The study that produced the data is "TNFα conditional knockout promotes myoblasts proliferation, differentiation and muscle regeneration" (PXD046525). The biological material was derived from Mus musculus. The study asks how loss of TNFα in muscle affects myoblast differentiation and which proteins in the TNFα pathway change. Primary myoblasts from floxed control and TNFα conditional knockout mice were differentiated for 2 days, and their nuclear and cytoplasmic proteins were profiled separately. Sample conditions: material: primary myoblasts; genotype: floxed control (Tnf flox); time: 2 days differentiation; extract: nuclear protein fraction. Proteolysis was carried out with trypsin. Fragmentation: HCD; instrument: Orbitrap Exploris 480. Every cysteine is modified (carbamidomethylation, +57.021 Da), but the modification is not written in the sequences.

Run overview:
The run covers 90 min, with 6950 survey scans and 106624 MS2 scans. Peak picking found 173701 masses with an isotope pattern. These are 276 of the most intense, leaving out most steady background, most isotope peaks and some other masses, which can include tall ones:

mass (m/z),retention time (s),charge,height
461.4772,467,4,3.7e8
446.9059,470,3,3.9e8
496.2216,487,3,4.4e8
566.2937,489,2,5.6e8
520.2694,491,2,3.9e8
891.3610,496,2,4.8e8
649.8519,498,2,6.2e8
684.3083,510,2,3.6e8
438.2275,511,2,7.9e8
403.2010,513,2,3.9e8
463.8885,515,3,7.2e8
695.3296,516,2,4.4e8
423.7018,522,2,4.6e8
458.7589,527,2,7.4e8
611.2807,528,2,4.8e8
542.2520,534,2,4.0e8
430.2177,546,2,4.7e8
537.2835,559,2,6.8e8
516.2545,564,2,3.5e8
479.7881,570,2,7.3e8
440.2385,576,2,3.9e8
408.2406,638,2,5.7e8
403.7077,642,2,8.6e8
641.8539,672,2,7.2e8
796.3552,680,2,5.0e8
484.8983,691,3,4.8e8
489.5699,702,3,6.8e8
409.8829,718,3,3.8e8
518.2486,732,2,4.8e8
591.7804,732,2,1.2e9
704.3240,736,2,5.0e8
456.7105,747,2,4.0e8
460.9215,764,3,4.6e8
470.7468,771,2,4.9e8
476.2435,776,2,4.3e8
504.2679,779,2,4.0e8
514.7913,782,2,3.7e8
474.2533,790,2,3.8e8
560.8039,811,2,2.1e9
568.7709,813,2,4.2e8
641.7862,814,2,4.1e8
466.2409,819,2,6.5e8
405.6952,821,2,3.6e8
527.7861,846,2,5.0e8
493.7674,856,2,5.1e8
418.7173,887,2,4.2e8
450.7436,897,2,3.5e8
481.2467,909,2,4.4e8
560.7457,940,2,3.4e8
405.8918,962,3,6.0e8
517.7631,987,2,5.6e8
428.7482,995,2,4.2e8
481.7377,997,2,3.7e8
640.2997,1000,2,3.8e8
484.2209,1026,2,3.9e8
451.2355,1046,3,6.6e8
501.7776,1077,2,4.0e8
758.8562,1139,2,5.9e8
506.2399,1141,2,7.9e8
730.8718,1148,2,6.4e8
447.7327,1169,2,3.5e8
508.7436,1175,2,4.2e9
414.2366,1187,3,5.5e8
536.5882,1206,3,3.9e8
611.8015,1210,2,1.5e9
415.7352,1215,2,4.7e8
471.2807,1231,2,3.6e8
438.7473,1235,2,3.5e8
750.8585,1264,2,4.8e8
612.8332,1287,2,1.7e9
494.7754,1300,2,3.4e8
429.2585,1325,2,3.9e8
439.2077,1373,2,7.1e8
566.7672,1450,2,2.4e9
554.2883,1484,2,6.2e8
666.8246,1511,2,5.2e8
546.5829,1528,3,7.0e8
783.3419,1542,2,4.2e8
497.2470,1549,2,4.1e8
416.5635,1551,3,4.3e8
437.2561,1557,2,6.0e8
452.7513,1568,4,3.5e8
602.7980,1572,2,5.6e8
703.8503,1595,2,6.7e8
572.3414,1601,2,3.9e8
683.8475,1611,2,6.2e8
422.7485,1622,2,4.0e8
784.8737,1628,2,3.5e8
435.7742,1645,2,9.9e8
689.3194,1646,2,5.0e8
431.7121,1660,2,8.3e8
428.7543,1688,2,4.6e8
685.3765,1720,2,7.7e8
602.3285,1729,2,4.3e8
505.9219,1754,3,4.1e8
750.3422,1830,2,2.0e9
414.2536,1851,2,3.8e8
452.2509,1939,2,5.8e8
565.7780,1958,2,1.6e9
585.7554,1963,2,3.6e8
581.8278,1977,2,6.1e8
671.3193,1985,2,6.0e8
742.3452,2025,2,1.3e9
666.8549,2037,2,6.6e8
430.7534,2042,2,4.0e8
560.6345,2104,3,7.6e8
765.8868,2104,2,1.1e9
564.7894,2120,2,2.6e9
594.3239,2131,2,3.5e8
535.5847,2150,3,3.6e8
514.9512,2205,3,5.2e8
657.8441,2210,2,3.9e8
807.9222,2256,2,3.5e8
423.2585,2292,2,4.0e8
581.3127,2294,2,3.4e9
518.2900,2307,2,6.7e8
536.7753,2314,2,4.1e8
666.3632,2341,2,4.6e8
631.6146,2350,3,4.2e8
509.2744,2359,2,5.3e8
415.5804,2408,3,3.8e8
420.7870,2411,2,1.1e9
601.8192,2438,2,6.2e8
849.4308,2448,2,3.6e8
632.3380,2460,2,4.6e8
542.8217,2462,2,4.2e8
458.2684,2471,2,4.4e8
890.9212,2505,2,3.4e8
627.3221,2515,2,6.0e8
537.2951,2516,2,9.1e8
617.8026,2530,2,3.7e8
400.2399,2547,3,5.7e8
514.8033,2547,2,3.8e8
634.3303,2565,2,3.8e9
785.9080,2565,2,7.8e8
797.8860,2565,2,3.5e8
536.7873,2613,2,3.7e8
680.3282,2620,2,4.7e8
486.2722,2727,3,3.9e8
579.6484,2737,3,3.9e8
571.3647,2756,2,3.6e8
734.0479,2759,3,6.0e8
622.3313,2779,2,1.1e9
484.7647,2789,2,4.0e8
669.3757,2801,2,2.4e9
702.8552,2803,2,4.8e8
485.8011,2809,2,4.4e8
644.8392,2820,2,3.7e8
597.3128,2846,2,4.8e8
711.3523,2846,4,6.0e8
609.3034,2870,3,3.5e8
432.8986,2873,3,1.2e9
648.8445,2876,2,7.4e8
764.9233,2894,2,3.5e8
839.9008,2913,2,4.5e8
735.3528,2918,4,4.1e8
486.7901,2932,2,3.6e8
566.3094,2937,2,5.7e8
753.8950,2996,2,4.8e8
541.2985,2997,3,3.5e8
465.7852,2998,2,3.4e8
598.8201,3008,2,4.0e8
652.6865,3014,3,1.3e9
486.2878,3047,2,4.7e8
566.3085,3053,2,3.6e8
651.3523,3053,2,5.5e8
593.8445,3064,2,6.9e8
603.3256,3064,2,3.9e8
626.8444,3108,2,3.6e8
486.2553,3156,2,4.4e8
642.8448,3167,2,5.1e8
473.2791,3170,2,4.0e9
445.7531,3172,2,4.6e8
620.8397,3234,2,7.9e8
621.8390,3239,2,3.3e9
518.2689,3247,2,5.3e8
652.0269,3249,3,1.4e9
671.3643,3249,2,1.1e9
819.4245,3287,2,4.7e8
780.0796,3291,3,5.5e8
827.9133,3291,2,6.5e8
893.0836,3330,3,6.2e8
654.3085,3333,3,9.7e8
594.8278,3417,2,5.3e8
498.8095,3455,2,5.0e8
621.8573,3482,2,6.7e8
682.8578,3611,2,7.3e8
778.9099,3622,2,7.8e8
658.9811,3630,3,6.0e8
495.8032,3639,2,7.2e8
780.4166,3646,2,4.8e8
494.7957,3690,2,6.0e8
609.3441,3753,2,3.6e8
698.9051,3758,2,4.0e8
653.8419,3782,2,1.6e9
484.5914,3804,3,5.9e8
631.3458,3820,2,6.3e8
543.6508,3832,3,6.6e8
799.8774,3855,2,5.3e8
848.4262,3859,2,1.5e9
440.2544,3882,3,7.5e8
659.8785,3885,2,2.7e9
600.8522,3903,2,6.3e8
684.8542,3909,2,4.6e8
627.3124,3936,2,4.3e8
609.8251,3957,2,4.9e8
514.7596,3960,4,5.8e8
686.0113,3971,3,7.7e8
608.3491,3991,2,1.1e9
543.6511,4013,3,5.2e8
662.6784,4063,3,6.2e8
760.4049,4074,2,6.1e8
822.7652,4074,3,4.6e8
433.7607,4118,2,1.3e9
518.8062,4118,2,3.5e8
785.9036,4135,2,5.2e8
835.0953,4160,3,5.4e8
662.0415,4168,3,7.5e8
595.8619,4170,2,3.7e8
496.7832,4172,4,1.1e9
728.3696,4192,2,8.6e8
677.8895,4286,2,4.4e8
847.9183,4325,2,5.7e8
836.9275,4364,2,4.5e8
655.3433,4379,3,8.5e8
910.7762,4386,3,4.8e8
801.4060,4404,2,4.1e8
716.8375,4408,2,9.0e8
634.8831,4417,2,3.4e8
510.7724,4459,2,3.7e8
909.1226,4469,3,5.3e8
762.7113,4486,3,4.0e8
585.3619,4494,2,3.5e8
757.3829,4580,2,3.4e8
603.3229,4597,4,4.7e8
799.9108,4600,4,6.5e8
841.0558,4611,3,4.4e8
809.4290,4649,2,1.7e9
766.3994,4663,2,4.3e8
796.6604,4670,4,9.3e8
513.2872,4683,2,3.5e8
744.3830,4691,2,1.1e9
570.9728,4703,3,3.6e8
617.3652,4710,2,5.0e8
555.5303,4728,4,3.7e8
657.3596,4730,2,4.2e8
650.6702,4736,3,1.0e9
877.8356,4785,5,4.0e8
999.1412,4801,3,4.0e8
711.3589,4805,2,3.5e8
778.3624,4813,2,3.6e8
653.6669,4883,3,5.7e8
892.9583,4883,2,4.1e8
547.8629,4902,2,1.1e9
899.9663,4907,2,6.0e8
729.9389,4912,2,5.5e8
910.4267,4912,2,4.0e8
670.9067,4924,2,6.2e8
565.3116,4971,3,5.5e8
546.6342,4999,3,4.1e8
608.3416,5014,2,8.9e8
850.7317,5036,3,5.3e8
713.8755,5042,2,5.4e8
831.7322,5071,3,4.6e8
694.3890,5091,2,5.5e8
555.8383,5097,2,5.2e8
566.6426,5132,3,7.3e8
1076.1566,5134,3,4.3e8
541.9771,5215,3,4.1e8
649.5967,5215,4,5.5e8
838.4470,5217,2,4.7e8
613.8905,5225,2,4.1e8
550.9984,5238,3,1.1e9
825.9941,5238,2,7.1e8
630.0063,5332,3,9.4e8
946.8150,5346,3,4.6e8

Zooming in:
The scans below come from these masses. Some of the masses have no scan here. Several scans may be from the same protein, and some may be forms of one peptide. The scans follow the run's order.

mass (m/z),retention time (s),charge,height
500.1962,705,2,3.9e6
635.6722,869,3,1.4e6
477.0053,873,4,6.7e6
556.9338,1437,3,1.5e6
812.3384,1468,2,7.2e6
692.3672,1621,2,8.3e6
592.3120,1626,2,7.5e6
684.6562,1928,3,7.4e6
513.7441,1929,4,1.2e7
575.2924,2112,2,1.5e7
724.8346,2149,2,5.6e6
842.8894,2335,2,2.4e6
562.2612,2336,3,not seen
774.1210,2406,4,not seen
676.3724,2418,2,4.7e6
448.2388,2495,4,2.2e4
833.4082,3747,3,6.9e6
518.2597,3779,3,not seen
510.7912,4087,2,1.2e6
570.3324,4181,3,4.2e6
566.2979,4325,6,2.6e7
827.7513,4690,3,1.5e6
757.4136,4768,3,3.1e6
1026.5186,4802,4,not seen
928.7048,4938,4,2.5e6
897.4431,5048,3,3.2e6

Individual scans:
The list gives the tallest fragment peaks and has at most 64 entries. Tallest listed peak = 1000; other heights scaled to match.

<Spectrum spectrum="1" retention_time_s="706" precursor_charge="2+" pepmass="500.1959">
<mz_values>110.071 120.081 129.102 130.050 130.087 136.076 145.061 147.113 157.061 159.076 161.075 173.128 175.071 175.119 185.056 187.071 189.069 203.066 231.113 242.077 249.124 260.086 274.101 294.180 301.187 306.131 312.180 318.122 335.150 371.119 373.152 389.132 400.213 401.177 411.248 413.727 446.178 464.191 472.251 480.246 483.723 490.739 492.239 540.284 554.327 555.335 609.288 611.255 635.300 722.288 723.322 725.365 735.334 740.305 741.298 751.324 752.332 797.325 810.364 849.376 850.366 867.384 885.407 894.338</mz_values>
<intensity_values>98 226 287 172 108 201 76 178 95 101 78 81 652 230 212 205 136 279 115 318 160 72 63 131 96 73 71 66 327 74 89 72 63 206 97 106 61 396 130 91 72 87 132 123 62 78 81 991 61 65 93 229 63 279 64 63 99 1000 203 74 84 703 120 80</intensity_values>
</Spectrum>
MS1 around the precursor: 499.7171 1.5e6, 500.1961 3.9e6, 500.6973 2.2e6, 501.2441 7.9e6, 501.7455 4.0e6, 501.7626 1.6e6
Peptide: DSGEFECR
P(correct): 99%
Source protein: Obscurin-like protein 1 (Obsl1, D3YYU8)
Peak annotations: 120.081 = imm. F, 145.061 = int SG, 159.076 = int GE-CO, 175.071 = a2, 175.119 = y1, 185.056 = b2-H2O, 187.071 = int GE, 203.066 = b2, 242.077 = b3-H2O, 260.086 = b3, 274.101 = int SGE, 306.131 = y4++, 318.122 = y2-NH3, 335.150 = y2, 371.119 = b4-H2O, 389.132 = b4, 446.178 = y3-H2O, 464.191 = y3, 611.255 = y4, 722.288 = y5-H2O, 740.305 = y5, 797.325 = y6

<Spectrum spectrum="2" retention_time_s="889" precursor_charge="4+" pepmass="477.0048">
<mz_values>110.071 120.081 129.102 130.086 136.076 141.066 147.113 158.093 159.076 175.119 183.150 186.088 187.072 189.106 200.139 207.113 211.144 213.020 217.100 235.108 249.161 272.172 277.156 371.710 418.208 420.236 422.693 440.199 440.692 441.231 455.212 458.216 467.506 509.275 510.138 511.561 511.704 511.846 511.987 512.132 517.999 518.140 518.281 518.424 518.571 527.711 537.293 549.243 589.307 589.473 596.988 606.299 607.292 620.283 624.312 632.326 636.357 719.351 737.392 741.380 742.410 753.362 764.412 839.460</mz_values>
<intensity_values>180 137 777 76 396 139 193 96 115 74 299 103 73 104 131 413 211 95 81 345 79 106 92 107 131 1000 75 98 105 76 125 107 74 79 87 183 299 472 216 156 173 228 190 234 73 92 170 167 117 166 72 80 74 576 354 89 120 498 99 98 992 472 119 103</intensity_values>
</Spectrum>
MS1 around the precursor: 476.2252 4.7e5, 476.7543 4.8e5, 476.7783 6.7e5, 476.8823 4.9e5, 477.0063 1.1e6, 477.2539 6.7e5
Peptide: NAHGHAQAGALLQVHQPR
P(correct): 90%
Source protein: Obscurin-like protein 1 (Obsl1, D3YYU8)
Peak annotations: 110.071 = imm. H, 158.093 = a2, 175.119 = y1, 186.088 = b2, 272.172 = y2, 422.693 = b9++, 458.216 = b10++, 509.275 = y14+++, 537.293 = y4, 636.357 = y5, 764.412 = y6

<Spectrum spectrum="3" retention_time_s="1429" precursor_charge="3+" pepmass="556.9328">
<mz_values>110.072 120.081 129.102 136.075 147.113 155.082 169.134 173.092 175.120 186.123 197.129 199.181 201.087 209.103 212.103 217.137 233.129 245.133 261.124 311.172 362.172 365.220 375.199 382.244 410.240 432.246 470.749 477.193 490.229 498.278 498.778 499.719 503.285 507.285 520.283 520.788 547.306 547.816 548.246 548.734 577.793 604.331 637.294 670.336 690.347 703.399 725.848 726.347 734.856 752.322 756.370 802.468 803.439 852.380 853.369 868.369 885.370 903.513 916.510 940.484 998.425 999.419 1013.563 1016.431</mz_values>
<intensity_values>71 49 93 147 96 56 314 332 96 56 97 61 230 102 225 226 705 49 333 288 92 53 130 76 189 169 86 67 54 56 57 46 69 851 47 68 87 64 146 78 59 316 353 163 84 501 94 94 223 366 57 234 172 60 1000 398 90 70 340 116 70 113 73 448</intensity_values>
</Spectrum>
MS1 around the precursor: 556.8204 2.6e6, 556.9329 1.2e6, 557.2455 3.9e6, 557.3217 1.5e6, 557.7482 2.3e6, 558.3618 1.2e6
Peptide: AEEGQDVHLEVETGR
P(correct): 99%
Source protein: Obscurin-like protein 1 (Obsl1, D3YYU8)
Peak annotations: 110.072 = imm. H, 173.092 = a2, 175.120 = y1, 201.087 = b2, 470.749 = y8++, 490.229 = b9++, 520.283 = y9++, 577.793 = y10++, 670.336 = y12++, 690.347 = y6, 725.848 = y13-H2O++, 726.347 = y13-NH3++, 734.856 = y13++, 803.439 = y7, 940.484 = y8
Likely also present: VPNVVTAPTSK (2+), giving 147.113 = y1, 197.129 = b2, 311.172 = b3, 410.240 = b4, 432.246 = y4, 503.285 = y5, 604.331 = y6, 703.399 = y7, 802.468 = y8, 916.510 = y9, 1013.563 = y10

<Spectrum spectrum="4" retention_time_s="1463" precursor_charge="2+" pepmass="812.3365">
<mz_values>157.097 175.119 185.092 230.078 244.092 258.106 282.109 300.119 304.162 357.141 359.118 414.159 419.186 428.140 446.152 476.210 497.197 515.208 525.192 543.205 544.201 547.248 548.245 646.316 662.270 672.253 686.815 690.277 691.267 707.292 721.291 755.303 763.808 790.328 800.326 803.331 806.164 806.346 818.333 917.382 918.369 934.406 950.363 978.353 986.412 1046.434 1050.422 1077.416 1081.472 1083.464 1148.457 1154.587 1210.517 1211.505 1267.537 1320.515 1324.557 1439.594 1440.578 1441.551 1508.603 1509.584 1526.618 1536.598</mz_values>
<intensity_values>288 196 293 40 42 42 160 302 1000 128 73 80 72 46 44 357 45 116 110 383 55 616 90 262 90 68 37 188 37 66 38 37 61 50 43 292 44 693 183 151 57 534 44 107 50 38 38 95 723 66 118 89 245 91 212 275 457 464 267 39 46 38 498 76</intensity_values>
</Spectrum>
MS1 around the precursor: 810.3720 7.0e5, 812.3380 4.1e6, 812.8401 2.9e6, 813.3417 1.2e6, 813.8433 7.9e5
Peptide: PSDGGEFQCVAGDER
P(correct): 99%
Source protein: Obscurin-like protein 1 (Obsl1, D3YYU8)
Peak annotations: 157.097 = a2, 175.119 = y1, 185.092 = b2, 230.078 = int DGG, 244.092 = int GGE, 282.109 = b3-H2O, 300.119 = b3, 304.162 = y2, 357.141 = b4, 359.118 = int DGGE, 414.159 = b5, 419.186 = y3, 476.210 = y4, 515.208 = a6, 525.192 = b6-H2O, 543.205 = b6, 547.248 = y5, 646.316 = y6, 690.277 = b7, 755.303 = y14-NH3++, 763.808 = y14++, 800.326 = b8-H2O, 803.331 = precursor-H2O++, 806.346 = y7, 818.333 = b8, 917.382 = y8-NH3, 934.406 = y8, 1081.472 = y9, 1148.457 = b11, 1210.517 = y10, 1267.537 = y11, 1320.515 = b13, 1324.557 = y12, 1439.594 = y13, 1508.603 = y14-H2O, 1509.584 = y14-NH3, 1526.618 = y14

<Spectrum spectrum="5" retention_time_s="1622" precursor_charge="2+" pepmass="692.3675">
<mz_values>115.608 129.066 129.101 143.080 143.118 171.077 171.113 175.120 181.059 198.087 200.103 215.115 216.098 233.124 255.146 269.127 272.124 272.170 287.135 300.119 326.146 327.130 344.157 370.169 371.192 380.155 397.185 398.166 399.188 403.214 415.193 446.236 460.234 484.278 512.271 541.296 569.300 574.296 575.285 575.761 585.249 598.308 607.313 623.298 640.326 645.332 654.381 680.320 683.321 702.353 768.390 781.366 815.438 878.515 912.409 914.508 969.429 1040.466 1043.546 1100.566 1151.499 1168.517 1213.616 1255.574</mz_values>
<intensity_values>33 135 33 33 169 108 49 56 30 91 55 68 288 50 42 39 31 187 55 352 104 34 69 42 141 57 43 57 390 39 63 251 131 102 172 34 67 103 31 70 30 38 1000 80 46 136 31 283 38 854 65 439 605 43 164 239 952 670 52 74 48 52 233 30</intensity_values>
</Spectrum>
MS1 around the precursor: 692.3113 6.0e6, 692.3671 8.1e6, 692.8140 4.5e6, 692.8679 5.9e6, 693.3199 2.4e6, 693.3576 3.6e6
Peptide: GIP(+15.99)GEVLGAQP(+15.99)GTR
P(correct): 75%
Alternatives: another sequence or form (25%)
Source protein: Collagen alpha-2(IV) chain (Col4a2, P08122), if the peptide is right
Peak annotations: 143.118 = a2, 171.113 = b2, 175.120 = y1, 272.124 = int P(+15.99)GT, 300.119 = int P(+15.99)GE, 399.188 = int P(+15.99)GEV, 446.236 = y4, 512.271 = int P(+15.99)GEVL, 541.296 = a6, 569.300 = b6, 574.296 = y5, 598.308 = y12-H2O++, 607.313 = y12++, 645.332 = y6, 702.353 = y7, 815.438 = y8, 914.508 = y9, 1043.546 = y10, 1100.566 = y11, 1213.616 = y12

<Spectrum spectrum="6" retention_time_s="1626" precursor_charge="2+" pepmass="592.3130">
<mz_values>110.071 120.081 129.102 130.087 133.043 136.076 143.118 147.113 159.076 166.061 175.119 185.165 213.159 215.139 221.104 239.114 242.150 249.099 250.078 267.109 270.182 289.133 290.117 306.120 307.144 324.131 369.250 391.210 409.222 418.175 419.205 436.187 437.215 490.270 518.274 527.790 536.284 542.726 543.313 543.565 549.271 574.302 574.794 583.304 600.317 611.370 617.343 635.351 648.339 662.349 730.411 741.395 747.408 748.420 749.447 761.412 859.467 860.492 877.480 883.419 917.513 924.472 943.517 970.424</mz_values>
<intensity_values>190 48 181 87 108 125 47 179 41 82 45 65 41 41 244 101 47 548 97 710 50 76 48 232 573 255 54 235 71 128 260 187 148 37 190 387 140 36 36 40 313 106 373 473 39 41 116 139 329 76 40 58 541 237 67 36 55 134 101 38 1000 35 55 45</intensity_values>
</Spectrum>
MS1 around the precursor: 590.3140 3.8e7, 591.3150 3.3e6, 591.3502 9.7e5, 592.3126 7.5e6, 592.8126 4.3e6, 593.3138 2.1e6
Peptide: EHGIVVLECK
P(correct): 99%
Source protein: Obscurin-like protein 1 (Obsl1, D3YYU8)
Peak annotations: 110.071 = imm. H, 129.102 = y1-H2O, 130.087 = y1-NH3, 133.043 = imm. C(cam), 147.113 = y1, 185.165 = int IV-CO, 213.159 = int IV, 239.114 = a2, 249.099 = b2-H2O, 267.109 = b2, 270.182 = int GIV, 289.133 = y2-H2O, 290.117 = y2-NH3, 306.120 = b3-H2O, 307.144 = y2, 324.131 = b3, 369.250 = int GIVV, 409.222 = a4, 418.175 = y3-H2O, 419.205 = b4-H2O, 436.187 = y3, 437.215 = b4, 518.274 = b5-H2O, 527.790 = y9++, 536.284 = b5, 549.271 = y4, 583.304 = precursor-H2O++, 617.343 = b6-H2O, 635.351 = b6, 648.339 = y5, 747.408 = y6, 859.467 = b8-H2O, 860.492 = y7, 877.480 = b8, 917.513 = y8

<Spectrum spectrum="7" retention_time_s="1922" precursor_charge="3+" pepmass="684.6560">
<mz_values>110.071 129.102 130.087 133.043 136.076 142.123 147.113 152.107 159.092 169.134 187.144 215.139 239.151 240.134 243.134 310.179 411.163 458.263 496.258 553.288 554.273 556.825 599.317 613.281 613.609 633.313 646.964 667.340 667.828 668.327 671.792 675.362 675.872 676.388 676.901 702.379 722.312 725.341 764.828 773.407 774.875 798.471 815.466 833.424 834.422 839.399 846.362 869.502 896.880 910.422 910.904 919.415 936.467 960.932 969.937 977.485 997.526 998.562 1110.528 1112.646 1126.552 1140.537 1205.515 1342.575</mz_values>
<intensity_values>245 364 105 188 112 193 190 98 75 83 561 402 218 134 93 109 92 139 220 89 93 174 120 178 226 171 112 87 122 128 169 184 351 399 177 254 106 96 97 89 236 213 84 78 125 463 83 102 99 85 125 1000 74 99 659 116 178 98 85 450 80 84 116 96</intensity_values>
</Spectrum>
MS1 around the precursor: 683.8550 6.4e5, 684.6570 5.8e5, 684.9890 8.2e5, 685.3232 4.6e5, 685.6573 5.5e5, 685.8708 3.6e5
Peptide: LTCEVDREDTTVHWYK
P(correct): 99%
Source protein: Obscurin-like protein 1 (Obsl1, D3YYU8)
Peak annotations: 110.071 = imm. H, 129.102 = y1-H2O, 130.087 = y1-NH3, 133.043 = imm. C(cam), 136.076 = imm. Y, 147.113 = y1, 159.092 = imm. W, 187.144 = a2, 215.139 = b2, 310.179 = y2, 496.258 = y3, 613.281 = y14+++, 633.313 = y4, 646.964 = y15+++, 667.828 = y10++, 668.327 = y10++ M+1, 725.341 = y11++, 774.875 = y12++, 833.424 = y6, 839.399 = y13++, 910.904 = y14-NH3++, 919.415 = y14++, 960.932 = y15-H2O++, 969.937 = y15++

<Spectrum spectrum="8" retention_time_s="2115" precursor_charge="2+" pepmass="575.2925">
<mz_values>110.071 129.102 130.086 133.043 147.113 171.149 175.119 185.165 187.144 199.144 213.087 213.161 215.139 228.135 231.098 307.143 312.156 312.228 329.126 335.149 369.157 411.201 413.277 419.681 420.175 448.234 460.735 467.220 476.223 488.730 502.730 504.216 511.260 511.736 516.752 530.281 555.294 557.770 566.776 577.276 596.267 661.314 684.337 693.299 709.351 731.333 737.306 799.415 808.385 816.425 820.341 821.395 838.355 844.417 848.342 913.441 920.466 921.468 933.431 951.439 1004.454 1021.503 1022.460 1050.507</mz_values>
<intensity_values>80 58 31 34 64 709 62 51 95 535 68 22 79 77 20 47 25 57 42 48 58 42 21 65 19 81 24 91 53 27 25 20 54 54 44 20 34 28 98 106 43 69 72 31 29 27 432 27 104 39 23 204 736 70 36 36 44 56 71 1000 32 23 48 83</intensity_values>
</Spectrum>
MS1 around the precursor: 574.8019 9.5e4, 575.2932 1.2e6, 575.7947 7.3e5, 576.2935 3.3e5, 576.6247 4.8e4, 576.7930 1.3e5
Peptide: VVLTCELCR
P(correct): 99%
Source protein: Obscurin-like protein 1 (Obsl1, D3YYU8)
Peak annotations: 133.043 = imm. C(cam), 171.149 = a2, 175.119 = y1, 185.165 = int VL-CO, 187.144 = int LT-CO, 199.144 = b2, 213.161 = int VL, 215.139 = int LT, 312.228 = b3, 335.149 = y2, 369.157 = y5++, 413.277 = b4, 419.681 = y6++, 448.234 = y3, 467.220 = y7-H2O++, 476.223 = y7++, 504.216 = int LTCE, 516.752 = y8-H2O++, 555.294 = b5-H2O, 566.776 = precursor-NH3++, 577.276 = y4, 684.337 = b6-H2O, 737.306 = y5, 820.341 = y6-H2O, 838.355 = y6, 933.431 = y7-H2O, 951.439 = y7, 1050.507 = y8

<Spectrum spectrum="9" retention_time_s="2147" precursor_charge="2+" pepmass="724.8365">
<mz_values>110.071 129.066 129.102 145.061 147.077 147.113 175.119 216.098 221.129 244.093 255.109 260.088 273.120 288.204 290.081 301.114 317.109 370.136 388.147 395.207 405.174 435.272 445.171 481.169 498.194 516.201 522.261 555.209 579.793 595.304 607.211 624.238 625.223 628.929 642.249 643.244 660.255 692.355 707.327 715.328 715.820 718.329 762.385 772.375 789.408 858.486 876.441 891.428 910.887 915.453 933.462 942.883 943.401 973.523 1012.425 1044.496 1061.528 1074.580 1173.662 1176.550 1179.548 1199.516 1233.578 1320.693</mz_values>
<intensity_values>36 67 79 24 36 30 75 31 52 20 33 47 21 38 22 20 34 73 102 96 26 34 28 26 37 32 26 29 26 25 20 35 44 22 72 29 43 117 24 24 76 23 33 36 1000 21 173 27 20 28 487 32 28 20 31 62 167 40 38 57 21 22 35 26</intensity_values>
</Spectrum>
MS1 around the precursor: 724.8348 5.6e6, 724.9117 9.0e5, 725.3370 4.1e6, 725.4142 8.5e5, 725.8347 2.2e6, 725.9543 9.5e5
Peptide: AGSGDQGSPPCFLR
P(correct): 99%
Source protein: Obscurin-like protein 1 (Obsl1, D3YYU8)
Peak annotations: 129.066 = b2, 145.061 = int GS, 175.119 = y1, 216.098 = b3, 244.093 = int DQ, 255.109 = b4-H2O, 260.088 = int SGD, 273.120 = b4, 288.204 = y2, 301.114 = int GDQ, 317.109 = int GSGD, 370.136 = b5-H2O, 388.147 = b5, 435.272 = y3, 498.194 = b6-H2O, 516.201 = b6, 522.261 = y9-H2O++, 595.304 = y4, 642.249 = b8-H2O, 660.255 = b8, 692.355 = y5, 772.375 = y6-NH3, 789.408 = y6, 876.441 = y7, 915.453 = y8-H2O, 933.462 = y8, 1044.496 = y9-NH3, 1061.528 = y9, 1176.550 = y10, 1233.578 = y11

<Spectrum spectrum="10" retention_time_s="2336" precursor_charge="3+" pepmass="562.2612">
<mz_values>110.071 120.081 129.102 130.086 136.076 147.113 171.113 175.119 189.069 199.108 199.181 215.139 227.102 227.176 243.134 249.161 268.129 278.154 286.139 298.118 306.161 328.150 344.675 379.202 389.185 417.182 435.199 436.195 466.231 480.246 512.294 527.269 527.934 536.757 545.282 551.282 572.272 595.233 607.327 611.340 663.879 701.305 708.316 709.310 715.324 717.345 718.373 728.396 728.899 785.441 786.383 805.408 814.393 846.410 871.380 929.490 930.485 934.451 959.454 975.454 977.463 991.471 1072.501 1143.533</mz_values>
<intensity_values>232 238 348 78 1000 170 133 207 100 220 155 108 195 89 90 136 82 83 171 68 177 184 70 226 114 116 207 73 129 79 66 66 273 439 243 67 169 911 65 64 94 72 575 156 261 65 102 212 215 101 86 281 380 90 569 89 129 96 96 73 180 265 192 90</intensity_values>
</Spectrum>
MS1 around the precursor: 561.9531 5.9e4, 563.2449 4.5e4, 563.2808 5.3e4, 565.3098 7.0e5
Peptide: LKADDDGVYLCEMR
P(correct): 99%
Source protein: Obscurin-like protein 1 (Obsl1, D3YYU8)
Peak annotations: 136.076 = imm. Y, 175.119 = y1, 298.118 = y4++, 306.161 = y2, 435.199 = y3, 436.195 = y6++, 595.233 = y4, 708.316 = y5, 715.324 = b7, 814.393 = b8, 871.380 = y6, 959.454 = b9-H2O, 977.463 = b9
Likely also present: TPEIVAPESAHAAFDK (3+), giving 147.113 = y1, 199.108 = b2, 328.150 = b3, 480.246 = y4, 551.282 = y5, 611.340 = b6, 846.410 = y8, 975.454 = y9, 1072.501 = y10

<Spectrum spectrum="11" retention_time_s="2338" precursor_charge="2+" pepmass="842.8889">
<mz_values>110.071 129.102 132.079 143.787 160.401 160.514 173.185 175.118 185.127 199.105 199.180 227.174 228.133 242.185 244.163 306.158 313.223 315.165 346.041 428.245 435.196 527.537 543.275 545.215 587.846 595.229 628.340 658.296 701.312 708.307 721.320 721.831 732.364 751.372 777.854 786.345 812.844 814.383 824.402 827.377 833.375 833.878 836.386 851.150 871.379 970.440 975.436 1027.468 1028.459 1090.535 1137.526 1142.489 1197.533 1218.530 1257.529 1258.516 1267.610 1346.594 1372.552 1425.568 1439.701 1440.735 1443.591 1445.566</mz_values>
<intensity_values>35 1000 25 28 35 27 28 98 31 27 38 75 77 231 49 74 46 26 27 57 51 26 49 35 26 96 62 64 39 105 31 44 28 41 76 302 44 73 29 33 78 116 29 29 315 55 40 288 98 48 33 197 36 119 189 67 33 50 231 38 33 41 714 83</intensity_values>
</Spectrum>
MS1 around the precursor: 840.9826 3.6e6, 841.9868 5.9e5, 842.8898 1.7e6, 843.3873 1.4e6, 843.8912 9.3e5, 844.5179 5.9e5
The same neutral mass as scan 10, at another charge and at about the same time. Shared peaks include scan 10's b8, y1, y2, y3, y4, y5 and y6.
Peptide: LKADDDGVYLCEMR
P(correct): 99%
Source protein: Obscurin-like protein 1 (Obsl1, D3YYU8)
Peak annotations: 175.118 = y1, 242.185 = b2, 306.158 = y2, 313.223 = b3, 315.165 = int KAD, 428.245 = b4, 435.196 = y3, 543.275 = b5, 595.229 = y4, 658.296 = b6, 708.307 = y5, 786.345 = y13++, 814.383 = b8, 833.878 = precursor-H2O++, 871.379 = y6, 970.440 = y7, 1027.468 = y8, 1090.535 = b10, 1142.489 = y9, 1257.529 = y10, 1372.552 = y11, 1425.568 = y12-H2O, 1443.591 = y12

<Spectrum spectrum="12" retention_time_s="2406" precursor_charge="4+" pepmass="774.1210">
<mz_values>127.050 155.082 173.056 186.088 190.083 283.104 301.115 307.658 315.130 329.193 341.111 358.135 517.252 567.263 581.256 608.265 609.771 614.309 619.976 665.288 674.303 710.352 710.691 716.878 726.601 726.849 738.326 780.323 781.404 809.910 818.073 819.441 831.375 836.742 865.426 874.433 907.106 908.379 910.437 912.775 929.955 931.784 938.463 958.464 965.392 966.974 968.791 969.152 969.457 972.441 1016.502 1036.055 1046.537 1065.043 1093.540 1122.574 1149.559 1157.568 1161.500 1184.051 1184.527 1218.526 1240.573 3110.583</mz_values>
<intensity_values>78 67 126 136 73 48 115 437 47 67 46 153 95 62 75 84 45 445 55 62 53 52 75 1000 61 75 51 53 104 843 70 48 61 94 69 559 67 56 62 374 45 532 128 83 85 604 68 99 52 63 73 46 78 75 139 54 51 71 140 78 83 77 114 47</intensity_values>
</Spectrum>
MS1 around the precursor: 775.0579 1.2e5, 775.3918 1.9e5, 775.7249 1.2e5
Peptide: GDQGPMGHQGPVGQEGEPGRPGSPGLPGMPGR
P(correct): 90%
Source protein: Collagen alpha-2(IV) chain (Col4a2, P08122)
Peak annotations: 155.082 = int GP, 173.056 = b2, 186.088 = int QG, 283.104 = b3-H2O, 301.115 = b3, 307.658 = y6++, 315.130 = int GQE, 329.193 = y3, 341.111 = b4-NH3, 358.135 = b4, 517.252 = y5, 581.256 = b12++, 608.265 = int PMGHQG, 609.771 = b13++, 614.309 = y6, 665.288 = b14-NH3++, 710.352 = y22+++, 710.691 = y22+++ M+1, 716.878 = y15++, 738.326 = b15++, 780.323 = b8, 781.404 = y16++, 809.910 = y17++, 836.742 = y26+++, 865.426 = y18-H2O++, 874.433 = y18++, 908.379 = b9, 912.775 = y28+++, 929.955 = y19-NH3++, 931.784 = y29+++, 938.463 = y19++, 958.464 = y20-NH3++, 965.392 = b10, 966.974 = y20++, 1016.502 = y21++, 1065.043 = y22++, 1093.540 = y23++, 1122.574 = y12, 1157.568 = y24++, 1161.500 = b12, 1218.526 = b13, 1240.573 = b26++

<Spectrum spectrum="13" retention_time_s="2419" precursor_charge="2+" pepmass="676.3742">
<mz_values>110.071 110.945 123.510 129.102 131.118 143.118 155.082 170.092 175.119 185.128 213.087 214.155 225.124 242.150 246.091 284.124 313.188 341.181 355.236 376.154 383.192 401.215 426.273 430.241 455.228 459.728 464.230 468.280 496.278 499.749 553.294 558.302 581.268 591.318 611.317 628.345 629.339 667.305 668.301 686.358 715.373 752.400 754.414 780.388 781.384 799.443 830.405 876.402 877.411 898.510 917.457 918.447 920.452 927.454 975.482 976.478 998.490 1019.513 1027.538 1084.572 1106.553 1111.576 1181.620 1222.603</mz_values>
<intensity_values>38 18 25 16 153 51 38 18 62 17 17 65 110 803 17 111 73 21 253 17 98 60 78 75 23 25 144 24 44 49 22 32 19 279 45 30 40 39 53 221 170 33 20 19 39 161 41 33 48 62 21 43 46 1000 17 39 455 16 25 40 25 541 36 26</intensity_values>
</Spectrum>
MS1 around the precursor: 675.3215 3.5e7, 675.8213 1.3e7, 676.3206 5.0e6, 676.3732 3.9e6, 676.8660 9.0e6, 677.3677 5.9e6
Peptide: GIPGEVLGAQPGTR
P(correct): 99%
Source protein: Collagen alpha-2(IV) chain (Col4a2, P08122)
Peak annotations: 143.118 = a2, 175.119 = y1, 430.241 = y4, 553.294 = b6, 558.302 = y5, 591.318 = y12++, 611.317 = y6-H2O, 629.339 = y6, 686.358 = y7, 799.443 = y8, 898.510 = y9, 1027.538 = y10, 1084.572 = y11, 1181.620 = y12
Likely also present: IQIAPDSGGLPER (2+), giving 242.150 = b2, 355.236 = b3, 401.215 = y3, 426.273 = b4, 628.345 = y6, 715.373 = y7, 830.405 = y8, 927.454 = y9, 998.490 = y10, 1111.576 = y11

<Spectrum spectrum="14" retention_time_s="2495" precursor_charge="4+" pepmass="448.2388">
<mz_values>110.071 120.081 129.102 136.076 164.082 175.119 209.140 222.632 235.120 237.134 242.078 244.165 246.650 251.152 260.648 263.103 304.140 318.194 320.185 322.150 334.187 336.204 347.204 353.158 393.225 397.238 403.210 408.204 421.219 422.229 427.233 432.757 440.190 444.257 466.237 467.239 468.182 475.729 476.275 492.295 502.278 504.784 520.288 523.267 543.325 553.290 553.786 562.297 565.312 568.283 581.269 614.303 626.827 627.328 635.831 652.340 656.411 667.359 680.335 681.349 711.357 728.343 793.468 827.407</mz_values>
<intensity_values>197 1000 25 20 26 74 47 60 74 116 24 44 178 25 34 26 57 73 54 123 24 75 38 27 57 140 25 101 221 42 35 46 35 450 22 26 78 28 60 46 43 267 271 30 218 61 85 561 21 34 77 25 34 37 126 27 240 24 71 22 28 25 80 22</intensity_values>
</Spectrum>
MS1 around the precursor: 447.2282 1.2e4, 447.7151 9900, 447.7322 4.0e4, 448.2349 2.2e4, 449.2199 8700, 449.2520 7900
Peptide: SPHVVFN(+0.98)GSAHLVPTAR
P(correct): 99%
Source protein: Obscurin-like protein 1 (Obsl1, D3YYU8)
Peak annotations: 110.071 = imm. H, 120.081 = imm. F, 175.119 = y1, 209.140 = int HV-CO, 222.632 = y4++, 235.120 = int PH, 237.134 = int HV, 251.152 = int HL, 260.648 = b5++, 263.103 = int FN(+0.98), 304.140 = b3-H2O, 322.150 = b3, 334.187 = int PHV, 336.204 = int HVV, 347.204 = y3, 353.158 = int GSAH, 393.225 = a4, 397.238 = y7++, 403.210 = b4-H2O, 421.219 = b4, 427.233 = y4-NH3, 432.757 = y8++, 444.257 = y4, 476.275 = y9++, 492.295 = a5, 502.278 = b5-H2O, 504.784 = y10++, 520.288 = b5, 543.325 = y5, 553.290 = y11-H2O++, 553.786 = y11-NH3++, 562.297 = y11++, 626.827 = y12-H2O++, 627.328 = y12-H2O++ M+1, 635.831 = y12++, 656.411 = y6, 667.359 = b6, 793.468 = y7

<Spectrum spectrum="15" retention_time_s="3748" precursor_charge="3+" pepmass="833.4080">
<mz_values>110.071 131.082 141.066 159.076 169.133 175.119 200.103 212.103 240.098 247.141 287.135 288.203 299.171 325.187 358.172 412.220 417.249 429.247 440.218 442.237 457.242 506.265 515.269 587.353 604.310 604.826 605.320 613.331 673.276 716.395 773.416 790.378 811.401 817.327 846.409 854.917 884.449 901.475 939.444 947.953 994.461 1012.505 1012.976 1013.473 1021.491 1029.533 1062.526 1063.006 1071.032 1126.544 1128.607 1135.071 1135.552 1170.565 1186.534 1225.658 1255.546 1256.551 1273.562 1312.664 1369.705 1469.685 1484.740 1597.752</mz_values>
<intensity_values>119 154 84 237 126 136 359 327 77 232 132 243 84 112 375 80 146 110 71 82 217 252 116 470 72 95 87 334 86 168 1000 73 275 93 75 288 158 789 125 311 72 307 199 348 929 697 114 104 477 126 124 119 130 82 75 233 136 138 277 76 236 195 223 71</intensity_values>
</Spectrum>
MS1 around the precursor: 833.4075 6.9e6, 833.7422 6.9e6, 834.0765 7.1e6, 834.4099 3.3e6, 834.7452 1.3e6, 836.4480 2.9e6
Peptide: ASAQVFWSHN(+0.98)GSPVQQGEGLELR
P(correct): 99%
Source protein: Obscurin-like protein 1 (Obsl1, D3YYU8)
Peak annotations: 110.071 = imm. H, 131.082 = a2, 141.066 = b2-H2O, 159.076 = b2, 175.119 = y1, 200.103 = int AQ, 212.103 = b3-H2O, 287.135 = int SAQ, 288.203 = y2, 299.171 = int AQV, 325.187 = int PVQ, 358.172 = b4, 412.220 = int SPVQ, 417.249 = y3, 429.247 = a5, 440.218 = b5-NH3, 442.237 = y8-H2O++, 457.242 = b5, 506.265 = y9-H2O++, 515.269 = y9++, 587.353 = y5, 604.310 = b6, 604.826 = y11-NH3++, 613.331 = y11++, 716.395 = y6, 773.416 = y7, 811.401 = y15++, 846.409 = y16-NH3++, 854.917 = y16++, 884.449 = y8-NH3, 901.475 = y8, 939.444 = y17-NH3++, 947.953 = y17++, 1012.505 = y9-NH3, 1012.976 = y18-NH3++, 1013.473 = y18-NH3++ M+1, 1021.491 = y18++, 1029.533 = y9, 1071.032 = y19++, 1126.544 = y20-NH3++, 1128.607 = y10, 1170.565 = y21++, 1186.534 = b11, 1225.658 = y11, 1255.546 = b12-H2O, 1256.551 = b12-H2O M+1, 1273.562 = b12, 1369.705 = y13, 1469.685 = b14, 1484.740 = y14, 1597.752 = b15

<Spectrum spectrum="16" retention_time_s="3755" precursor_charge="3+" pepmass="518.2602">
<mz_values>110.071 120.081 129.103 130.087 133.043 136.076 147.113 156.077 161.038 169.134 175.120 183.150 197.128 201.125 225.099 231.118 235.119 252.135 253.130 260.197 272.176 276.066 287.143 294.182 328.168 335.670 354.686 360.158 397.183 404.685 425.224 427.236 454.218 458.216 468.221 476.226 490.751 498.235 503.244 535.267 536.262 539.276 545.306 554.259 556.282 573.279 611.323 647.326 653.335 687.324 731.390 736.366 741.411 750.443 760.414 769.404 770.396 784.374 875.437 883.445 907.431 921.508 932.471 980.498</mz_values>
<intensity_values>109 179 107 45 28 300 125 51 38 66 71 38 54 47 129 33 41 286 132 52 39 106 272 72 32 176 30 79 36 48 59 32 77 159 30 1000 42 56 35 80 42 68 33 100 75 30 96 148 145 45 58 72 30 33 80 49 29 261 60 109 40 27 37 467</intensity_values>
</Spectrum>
Peptide: HSPPGPPVMVEMFK
P(correct): 99%
Source protein: Obscurin-like protein 1 (Obsl1, D3YYU8)
Peak annotations: 110.071 = imm. H, 120.081 = imm. F, 129.103 = y1-H2O, 130.087 = y1-NH3, 147.113 = y1, 169.134 = int PV-CO, 197.128 = int PV, 225.099 = b2, 231.118 = int VM, 252.135 = int PPG, 287.143 = b6++, 294.182 = y2, 328.168 = int PVM, 335.670 = b7++, 360.158 = int MVE, 425.224 = y3, 427.236 = int PVMV, 458.216 = b5-H2O, 476.226 = b5, 490.751 = y8++, 539.276 = y9++, 545.306 = int PPGPPV, 556.282 = int PVMVE, 573.279 = b6, 653.335 = y5, 687.324 = int PVMVEM, 769.404 = b8, 784.374 = y6, 883.445 = y7, 980.498 = y8

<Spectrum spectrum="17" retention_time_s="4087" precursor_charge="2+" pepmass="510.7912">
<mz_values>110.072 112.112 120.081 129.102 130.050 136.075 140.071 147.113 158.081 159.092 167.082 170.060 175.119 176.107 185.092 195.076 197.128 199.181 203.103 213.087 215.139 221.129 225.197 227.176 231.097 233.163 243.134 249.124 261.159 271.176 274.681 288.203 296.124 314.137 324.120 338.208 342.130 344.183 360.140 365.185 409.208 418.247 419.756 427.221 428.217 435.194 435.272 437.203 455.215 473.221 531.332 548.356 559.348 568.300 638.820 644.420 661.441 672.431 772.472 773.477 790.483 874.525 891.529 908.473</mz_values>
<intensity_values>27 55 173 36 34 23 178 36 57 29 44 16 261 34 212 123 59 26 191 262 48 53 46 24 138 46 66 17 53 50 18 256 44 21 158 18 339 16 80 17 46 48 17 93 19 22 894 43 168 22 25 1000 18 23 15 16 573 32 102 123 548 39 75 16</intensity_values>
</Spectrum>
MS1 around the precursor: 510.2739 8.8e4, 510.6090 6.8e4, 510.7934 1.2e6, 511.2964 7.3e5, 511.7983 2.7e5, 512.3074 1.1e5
Peptide: ETELLFLR
P(correct): 99%
Source protein: Obscurin-like protein 1 (Obsl1, D3YYU8)
Peak annotations: 120.081 = imm. F, 175.119 = y1, 199.181 = int LL-CO, 203.103 = a2, 213.087 = b2-H2O, 215.139 = int EL-CO, 227.176 = int LL, 231.097 = b2, 233.163 = int LF-CO, 243.134 = int EL, 261.159 = int LF, 271.176 = y2-NH3, 274.681 = y4++, 288.203 = y2, 342.130 = b3-H2O, 344.183 = int TEL, 360.140 = b3, 418.247 = y3-NH3, 435.272 = y3, 455.215 = b4-H2O, 473.221 = b4, 531.332 = y4-NH3, 548.356 = y4, 568.300 = b5-H2O, 661.441 = y5, 772.472 = y6-H2O, 790.483 = y6, 891.529 = y7

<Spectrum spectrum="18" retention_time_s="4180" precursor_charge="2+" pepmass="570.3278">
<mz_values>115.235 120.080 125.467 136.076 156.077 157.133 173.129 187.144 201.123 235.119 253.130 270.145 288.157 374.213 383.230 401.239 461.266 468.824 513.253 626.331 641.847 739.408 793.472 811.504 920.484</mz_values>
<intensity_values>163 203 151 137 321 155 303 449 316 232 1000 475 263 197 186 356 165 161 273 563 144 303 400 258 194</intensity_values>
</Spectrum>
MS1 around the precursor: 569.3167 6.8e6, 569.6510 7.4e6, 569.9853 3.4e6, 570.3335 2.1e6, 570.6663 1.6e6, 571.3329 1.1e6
Peptide: no reliable match

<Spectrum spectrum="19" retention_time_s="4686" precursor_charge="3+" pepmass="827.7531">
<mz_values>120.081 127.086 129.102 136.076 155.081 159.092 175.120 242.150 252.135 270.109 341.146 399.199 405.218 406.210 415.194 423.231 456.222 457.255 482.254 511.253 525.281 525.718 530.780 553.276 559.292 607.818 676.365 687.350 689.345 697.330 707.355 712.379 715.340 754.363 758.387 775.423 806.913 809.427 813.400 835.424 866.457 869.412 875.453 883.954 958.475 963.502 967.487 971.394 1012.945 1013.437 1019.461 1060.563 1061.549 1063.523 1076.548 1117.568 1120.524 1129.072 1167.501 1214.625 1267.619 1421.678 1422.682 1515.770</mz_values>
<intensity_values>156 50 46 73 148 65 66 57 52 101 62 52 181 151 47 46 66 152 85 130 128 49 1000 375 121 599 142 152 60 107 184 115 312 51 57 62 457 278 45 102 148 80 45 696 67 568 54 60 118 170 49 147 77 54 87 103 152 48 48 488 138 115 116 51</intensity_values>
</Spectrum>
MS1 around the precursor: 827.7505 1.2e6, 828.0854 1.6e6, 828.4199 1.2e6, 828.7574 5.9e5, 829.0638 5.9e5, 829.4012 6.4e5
Peptide: GFPGDAGLPGPPGFPGPPGPPGTPGQR
P(correct): 99%
Source protein: Collagen alpha-2(IV) chain (Col4a2, P08122)
Peak annotations: 120.081 = imm. F, 127.086 = int PG-CO, 155.081 = int PG, 175.120 = y1, 242.150 = int AGL, 252.135 = int PGP, 270.109 = int PGD, 341.146 = int PGDA, 405.218 = y8++, 406.210 = int PGPPG, 456.222 = int PGFPG, 457.255 = y4, 482.254 = y10++, 511.253 = int PGDAGL, 530.780 = y11++, 553.276 = int PGPPGF, 559.292 = y12++, 607.818 = y13++, 687.350 = a8, 697.330 = b8-H2O, 712.379 = y7, 715.340 = b8, 758.387 = y16++, 806.913 = y17++, 809.427 = y8, 835.424 = y18++, 866.457 = y9, 869.412 = b10, 875.453 = y19-NH3++, 883.954 = y19++, 963.502 = y10, 1060.563 = y11, 1063.523 = b12, 1117.568 = y12, 1120.524 = b13, 1214.625 = y13, 1267.619 = b14, 1421.678 = b16, 1422.682 = b16 M+1, 1515.770 = y16

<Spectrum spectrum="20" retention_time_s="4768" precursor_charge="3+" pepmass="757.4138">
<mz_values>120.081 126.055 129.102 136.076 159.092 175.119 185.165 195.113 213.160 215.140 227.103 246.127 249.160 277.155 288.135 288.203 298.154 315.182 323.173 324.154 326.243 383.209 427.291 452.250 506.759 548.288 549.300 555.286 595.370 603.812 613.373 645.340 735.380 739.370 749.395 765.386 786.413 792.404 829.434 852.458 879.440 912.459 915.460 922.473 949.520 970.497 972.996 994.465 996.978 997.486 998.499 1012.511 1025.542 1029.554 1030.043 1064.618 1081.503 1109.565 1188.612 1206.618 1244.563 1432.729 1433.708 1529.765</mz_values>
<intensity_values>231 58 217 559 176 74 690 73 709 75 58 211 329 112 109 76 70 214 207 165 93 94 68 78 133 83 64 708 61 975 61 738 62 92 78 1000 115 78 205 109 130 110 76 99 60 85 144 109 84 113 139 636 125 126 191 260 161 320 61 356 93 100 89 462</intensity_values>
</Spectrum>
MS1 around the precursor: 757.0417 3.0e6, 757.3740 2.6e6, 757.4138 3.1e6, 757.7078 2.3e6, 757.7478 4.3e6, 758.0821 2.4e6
Peptide: VLLTWKPPEPPPETSFIYR
P(correct): 99%
Source protein: Obscurin-like protein 1 (Obsl1, D3YYU8)
Peak annotations: 120.081 = imm. F, 136.076 = imm. Y, 159.092 = imm. W, 175.119 = y1, 185.165 = a2, 195.113 = int PP, 213.160 = b2, 215.140 = int LT, 227.103 = int PE, 288.135 = int TW, 315.182 = int WK, 324.154 = int PPE, 326.243 = b3, 427.291 = b4, 452.250 = int KPPE, 506.759 = y8++, 555.286 = y9++, 603.812 = y10++, 613.373 = b5, 765.386 = y13++, 786.413 = y6, 829.434 = y14++, 915.460 = y7, 922.473 = y15++, 972.996 = y16++, 1012.511 = y8, 1064.618 = b9, 1109.565 = y9, 1188.612 = y10-H2O, 1206.618 = y10, 1529.765 = y13
Likely also present: YLEQLHQLYSDSFPMELR (3+), giving 277.155 = b2, 288.203 = y2, 548.288 = y4, 645.340 = y5, 792.404 = y6, 879.440 = y7, 912.459 = b7, 994.465 = y8, 1025.542 = b8, 1081.503 = y9, 1244.563 = y10

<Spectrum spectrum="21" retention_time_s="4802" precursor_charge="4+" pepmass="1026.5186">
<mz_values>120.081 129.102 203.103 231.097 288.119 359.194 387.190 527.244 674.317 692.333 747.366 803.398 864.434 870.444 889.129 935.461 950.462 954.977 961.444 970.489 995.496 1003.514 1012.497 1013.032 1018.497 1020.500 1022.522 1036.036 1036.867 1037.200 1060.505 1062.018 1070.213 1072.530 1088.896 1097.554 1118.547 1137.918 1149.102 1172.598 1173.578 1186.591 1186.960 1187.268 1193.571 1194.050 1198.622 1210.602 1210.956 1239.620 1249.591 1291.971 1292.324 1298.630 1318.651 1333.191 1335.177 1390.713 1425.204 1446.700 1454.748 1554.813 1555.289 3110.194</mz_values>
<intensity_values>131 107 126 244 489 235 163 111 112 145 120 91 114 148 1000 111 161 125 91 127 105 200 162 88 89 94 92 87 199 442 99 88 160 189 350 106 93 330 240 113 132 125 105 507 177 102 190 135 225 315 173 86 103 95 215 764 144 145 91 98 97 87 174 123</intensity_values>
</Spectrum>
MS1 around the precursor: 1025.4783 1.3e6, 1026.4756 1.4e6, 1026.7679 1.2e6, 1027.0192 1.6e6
Peptide: TEGVSAFFGVTVQDPPVHIVNPQEHVFVHAITSECVR
P(correct): 99%
Source protein: Obscurin-like protein 1 (Obsl1, D3YYU8)
Peak annotations: 120.081 = imm. F, 203.103 = a2, 231.097 = b2, 288.119 = b3, 359.194 = a4, 387.190 = b4, 527.244 = b6-H2O, 674.317 = b7-H2O, 692.333 = b7, 864.434 = y7, 889.129 = y23+++, 935.461 = y8, 954.977 = y16++, 995.496 = b10, 1036.867 = y27+++, 1037.200 = y27+++ M+1, 1072.530 = y9, 1088.896 = y29+++, 1137.918 = y30+++, 1186.591 = y20++, 1186.960 = y31+++, 1210.602 = b23++, 1239.620 = y33+++, 1318.651 = y11, 1333.191 = y23++, 1335.177 = b25-NH3++, 1390.713 = y24++, 1454.748 = y25++, 1554.813 = y13

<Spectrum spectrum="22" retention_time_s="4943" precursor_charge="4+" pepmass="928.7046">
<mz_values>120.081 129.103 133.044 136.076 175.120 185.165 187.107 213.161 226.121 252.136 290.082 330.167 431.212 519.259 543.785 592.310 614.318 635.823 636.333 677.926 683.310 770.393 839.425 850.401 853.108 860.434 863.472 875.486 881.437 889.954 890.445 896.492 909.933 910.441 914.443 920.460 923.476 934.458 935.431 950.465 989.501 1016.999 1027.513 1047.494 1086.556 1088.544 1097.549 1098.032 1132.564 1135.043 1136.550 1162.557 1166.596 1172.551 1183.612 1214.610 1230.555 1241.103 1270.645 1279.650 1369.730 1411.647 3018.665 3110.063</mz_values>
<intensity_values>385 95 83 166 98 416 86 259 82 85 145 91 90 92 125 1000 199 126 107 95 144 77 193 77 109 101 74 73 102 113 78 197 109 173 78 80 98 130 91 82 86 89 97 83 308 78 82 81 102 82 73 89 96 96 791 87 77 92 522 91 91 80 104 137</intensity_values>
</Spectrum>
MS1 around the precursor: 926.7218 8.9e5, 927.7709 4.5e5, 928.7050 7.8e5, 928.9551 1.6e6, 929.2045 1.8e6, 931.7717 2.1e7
Peptide: LVSELTPLTVHEGDDATFQCEVSPPDAEVTWLR
P(correct): 90%
Source protein: Obscurin-like protein 1 (Obsl1, D3YYU8)
Peak annotations: 120.081 = imm. F, 133.044 = imm. C(cam), 175.120 = y1, 185.165 = a2, 187.107 = int VS, 213.161 = b2, 290.082 = int CE, 330.167 = int SEL, 431.212 = int SELT, 543.785 = y9++, 592.310 = y10++, 635.823 = y11++, 839.425 = b16++, 889.954 = b17++, 989.501 = y8, 1027.513 = b19++, 1086.556 = y9, 1166.596 = y10-NH3, 1183.612 = y10, 1270.645 = y11, 1369.730 = y12

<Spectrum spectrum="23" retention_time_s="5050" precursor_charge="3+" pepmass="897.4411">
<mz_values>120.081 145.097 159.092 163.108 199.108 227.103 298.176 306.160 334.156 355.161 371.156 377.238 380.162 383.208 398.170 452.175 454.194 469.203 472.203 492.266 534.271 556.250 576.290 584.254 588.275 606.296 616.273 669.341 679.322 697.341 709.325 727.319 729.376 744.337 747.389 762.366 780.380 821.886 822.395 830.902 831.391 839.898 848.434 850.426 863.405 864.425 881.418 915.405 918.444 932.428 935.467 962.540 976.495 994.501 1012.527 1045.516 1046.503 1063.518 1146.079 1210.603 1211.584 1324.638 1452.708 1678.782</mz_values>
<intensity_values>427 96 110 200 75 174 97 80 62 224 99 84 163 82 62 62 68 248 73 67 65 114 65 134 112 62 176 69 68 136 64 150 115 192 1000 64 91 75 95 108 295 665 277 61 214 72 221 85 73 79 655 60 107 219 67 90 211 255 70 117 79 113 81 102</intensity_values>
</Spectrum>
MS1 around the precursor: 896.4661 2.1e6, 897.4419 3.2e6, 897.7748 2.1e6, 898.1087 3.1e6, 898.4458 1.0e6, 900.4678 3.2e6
Peptide: none found

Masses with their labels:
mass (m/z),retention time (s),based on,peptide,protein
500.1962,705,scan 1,DSGEFECR,Obsl1
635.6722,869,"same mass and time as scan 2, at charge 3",NAHGHAQAGALLQVHQPR,Obsl1
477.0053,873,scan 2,NAHGHAQAGALLQVHQPR,Obsl1
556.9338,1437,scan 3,AEEGQDVHLEVETGR,Obsl1
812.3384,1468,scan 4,PSDGGEFQCVAGDER,Obsl1
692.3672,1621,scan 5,GIP(+15.99)GEVLGAQP(+15.99)GTR (uncertain),"Col4a2, if the peptide is right"
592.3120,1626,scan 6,EHGIVVLECK,Obsl1
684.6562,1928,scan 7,LTCEVDREDTTVHWYK,Obsl1
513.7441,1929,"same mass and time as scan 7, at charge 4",LTCEVDREDTTVHWYK,Obsl1
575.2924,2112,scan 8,VVLTCELCR,Obsl1
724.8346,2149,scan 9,AGSGDQGSPPCFLR,Obsl1
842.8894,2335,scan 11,LKADDDGVYLCEMR,Obsl1
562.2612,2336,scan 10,LKADDDGVYLCEMR,Obsl1
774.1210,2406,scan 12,GDQGPMGHQGPVGQEGEPGRPGSPGLPGMPGR,Col4a2
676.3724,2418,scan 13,GIPGEVLGAQPGTR,Col4a2
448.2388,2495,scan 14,SPHVVFN(+0.98)GSAHLVPTAR,Obsl1
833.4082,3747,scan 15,ASAQVFWSHN(+0.98)GSPVQQGEGLELR,Obsl1
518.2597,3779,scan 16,HSPPGPPVMVEMFK,Obsl1
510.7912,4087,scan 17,ETELLFLR,Obsl1
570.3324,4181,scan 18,unknown,-
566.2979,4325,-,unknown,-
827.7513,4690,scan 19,GFPGDAGLPGPPGFPGPPGPPGTPGQR,Col4a2
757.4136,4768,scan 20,VLLTWKPPEPPPETSFIYR,Obsl1
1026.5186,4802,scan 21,TEGVSAFFGVTVQDPPVHIVNPQEHVFVHAITSECVR,Obsl1
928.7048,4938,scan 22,LVSELTPLTVHEGDDATFQCEVSPPDAEVTWLR,Obsl1
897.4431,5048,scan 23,unknown,-

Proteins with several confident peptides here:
- Scans 1, 2, 3, 4, 6, 7, 8, 9, 10, 11, 14, 15, 16, 17, 20, 21 and 22: 16 peptides of Obscurin-like protein 1 (Obsl1, D3YYU8). These scans cover residues 3-16, 213-230, 354-363, 402-415, 515-528, 534-552, 601-617, 782-842, 871-885, 916-924, 1200-1222, 1270-1302, 1354-1361 and 1368-1382 of its 1804 residues.
- Scans 12, 13 and 19: 3 peptides of Collagen alpha-2(IV) chain (Col4a2, P08122). These scans cover residues 628-654, 766-779 and 1448-1479 of its 1707 residues. Scan 5 may belong here too.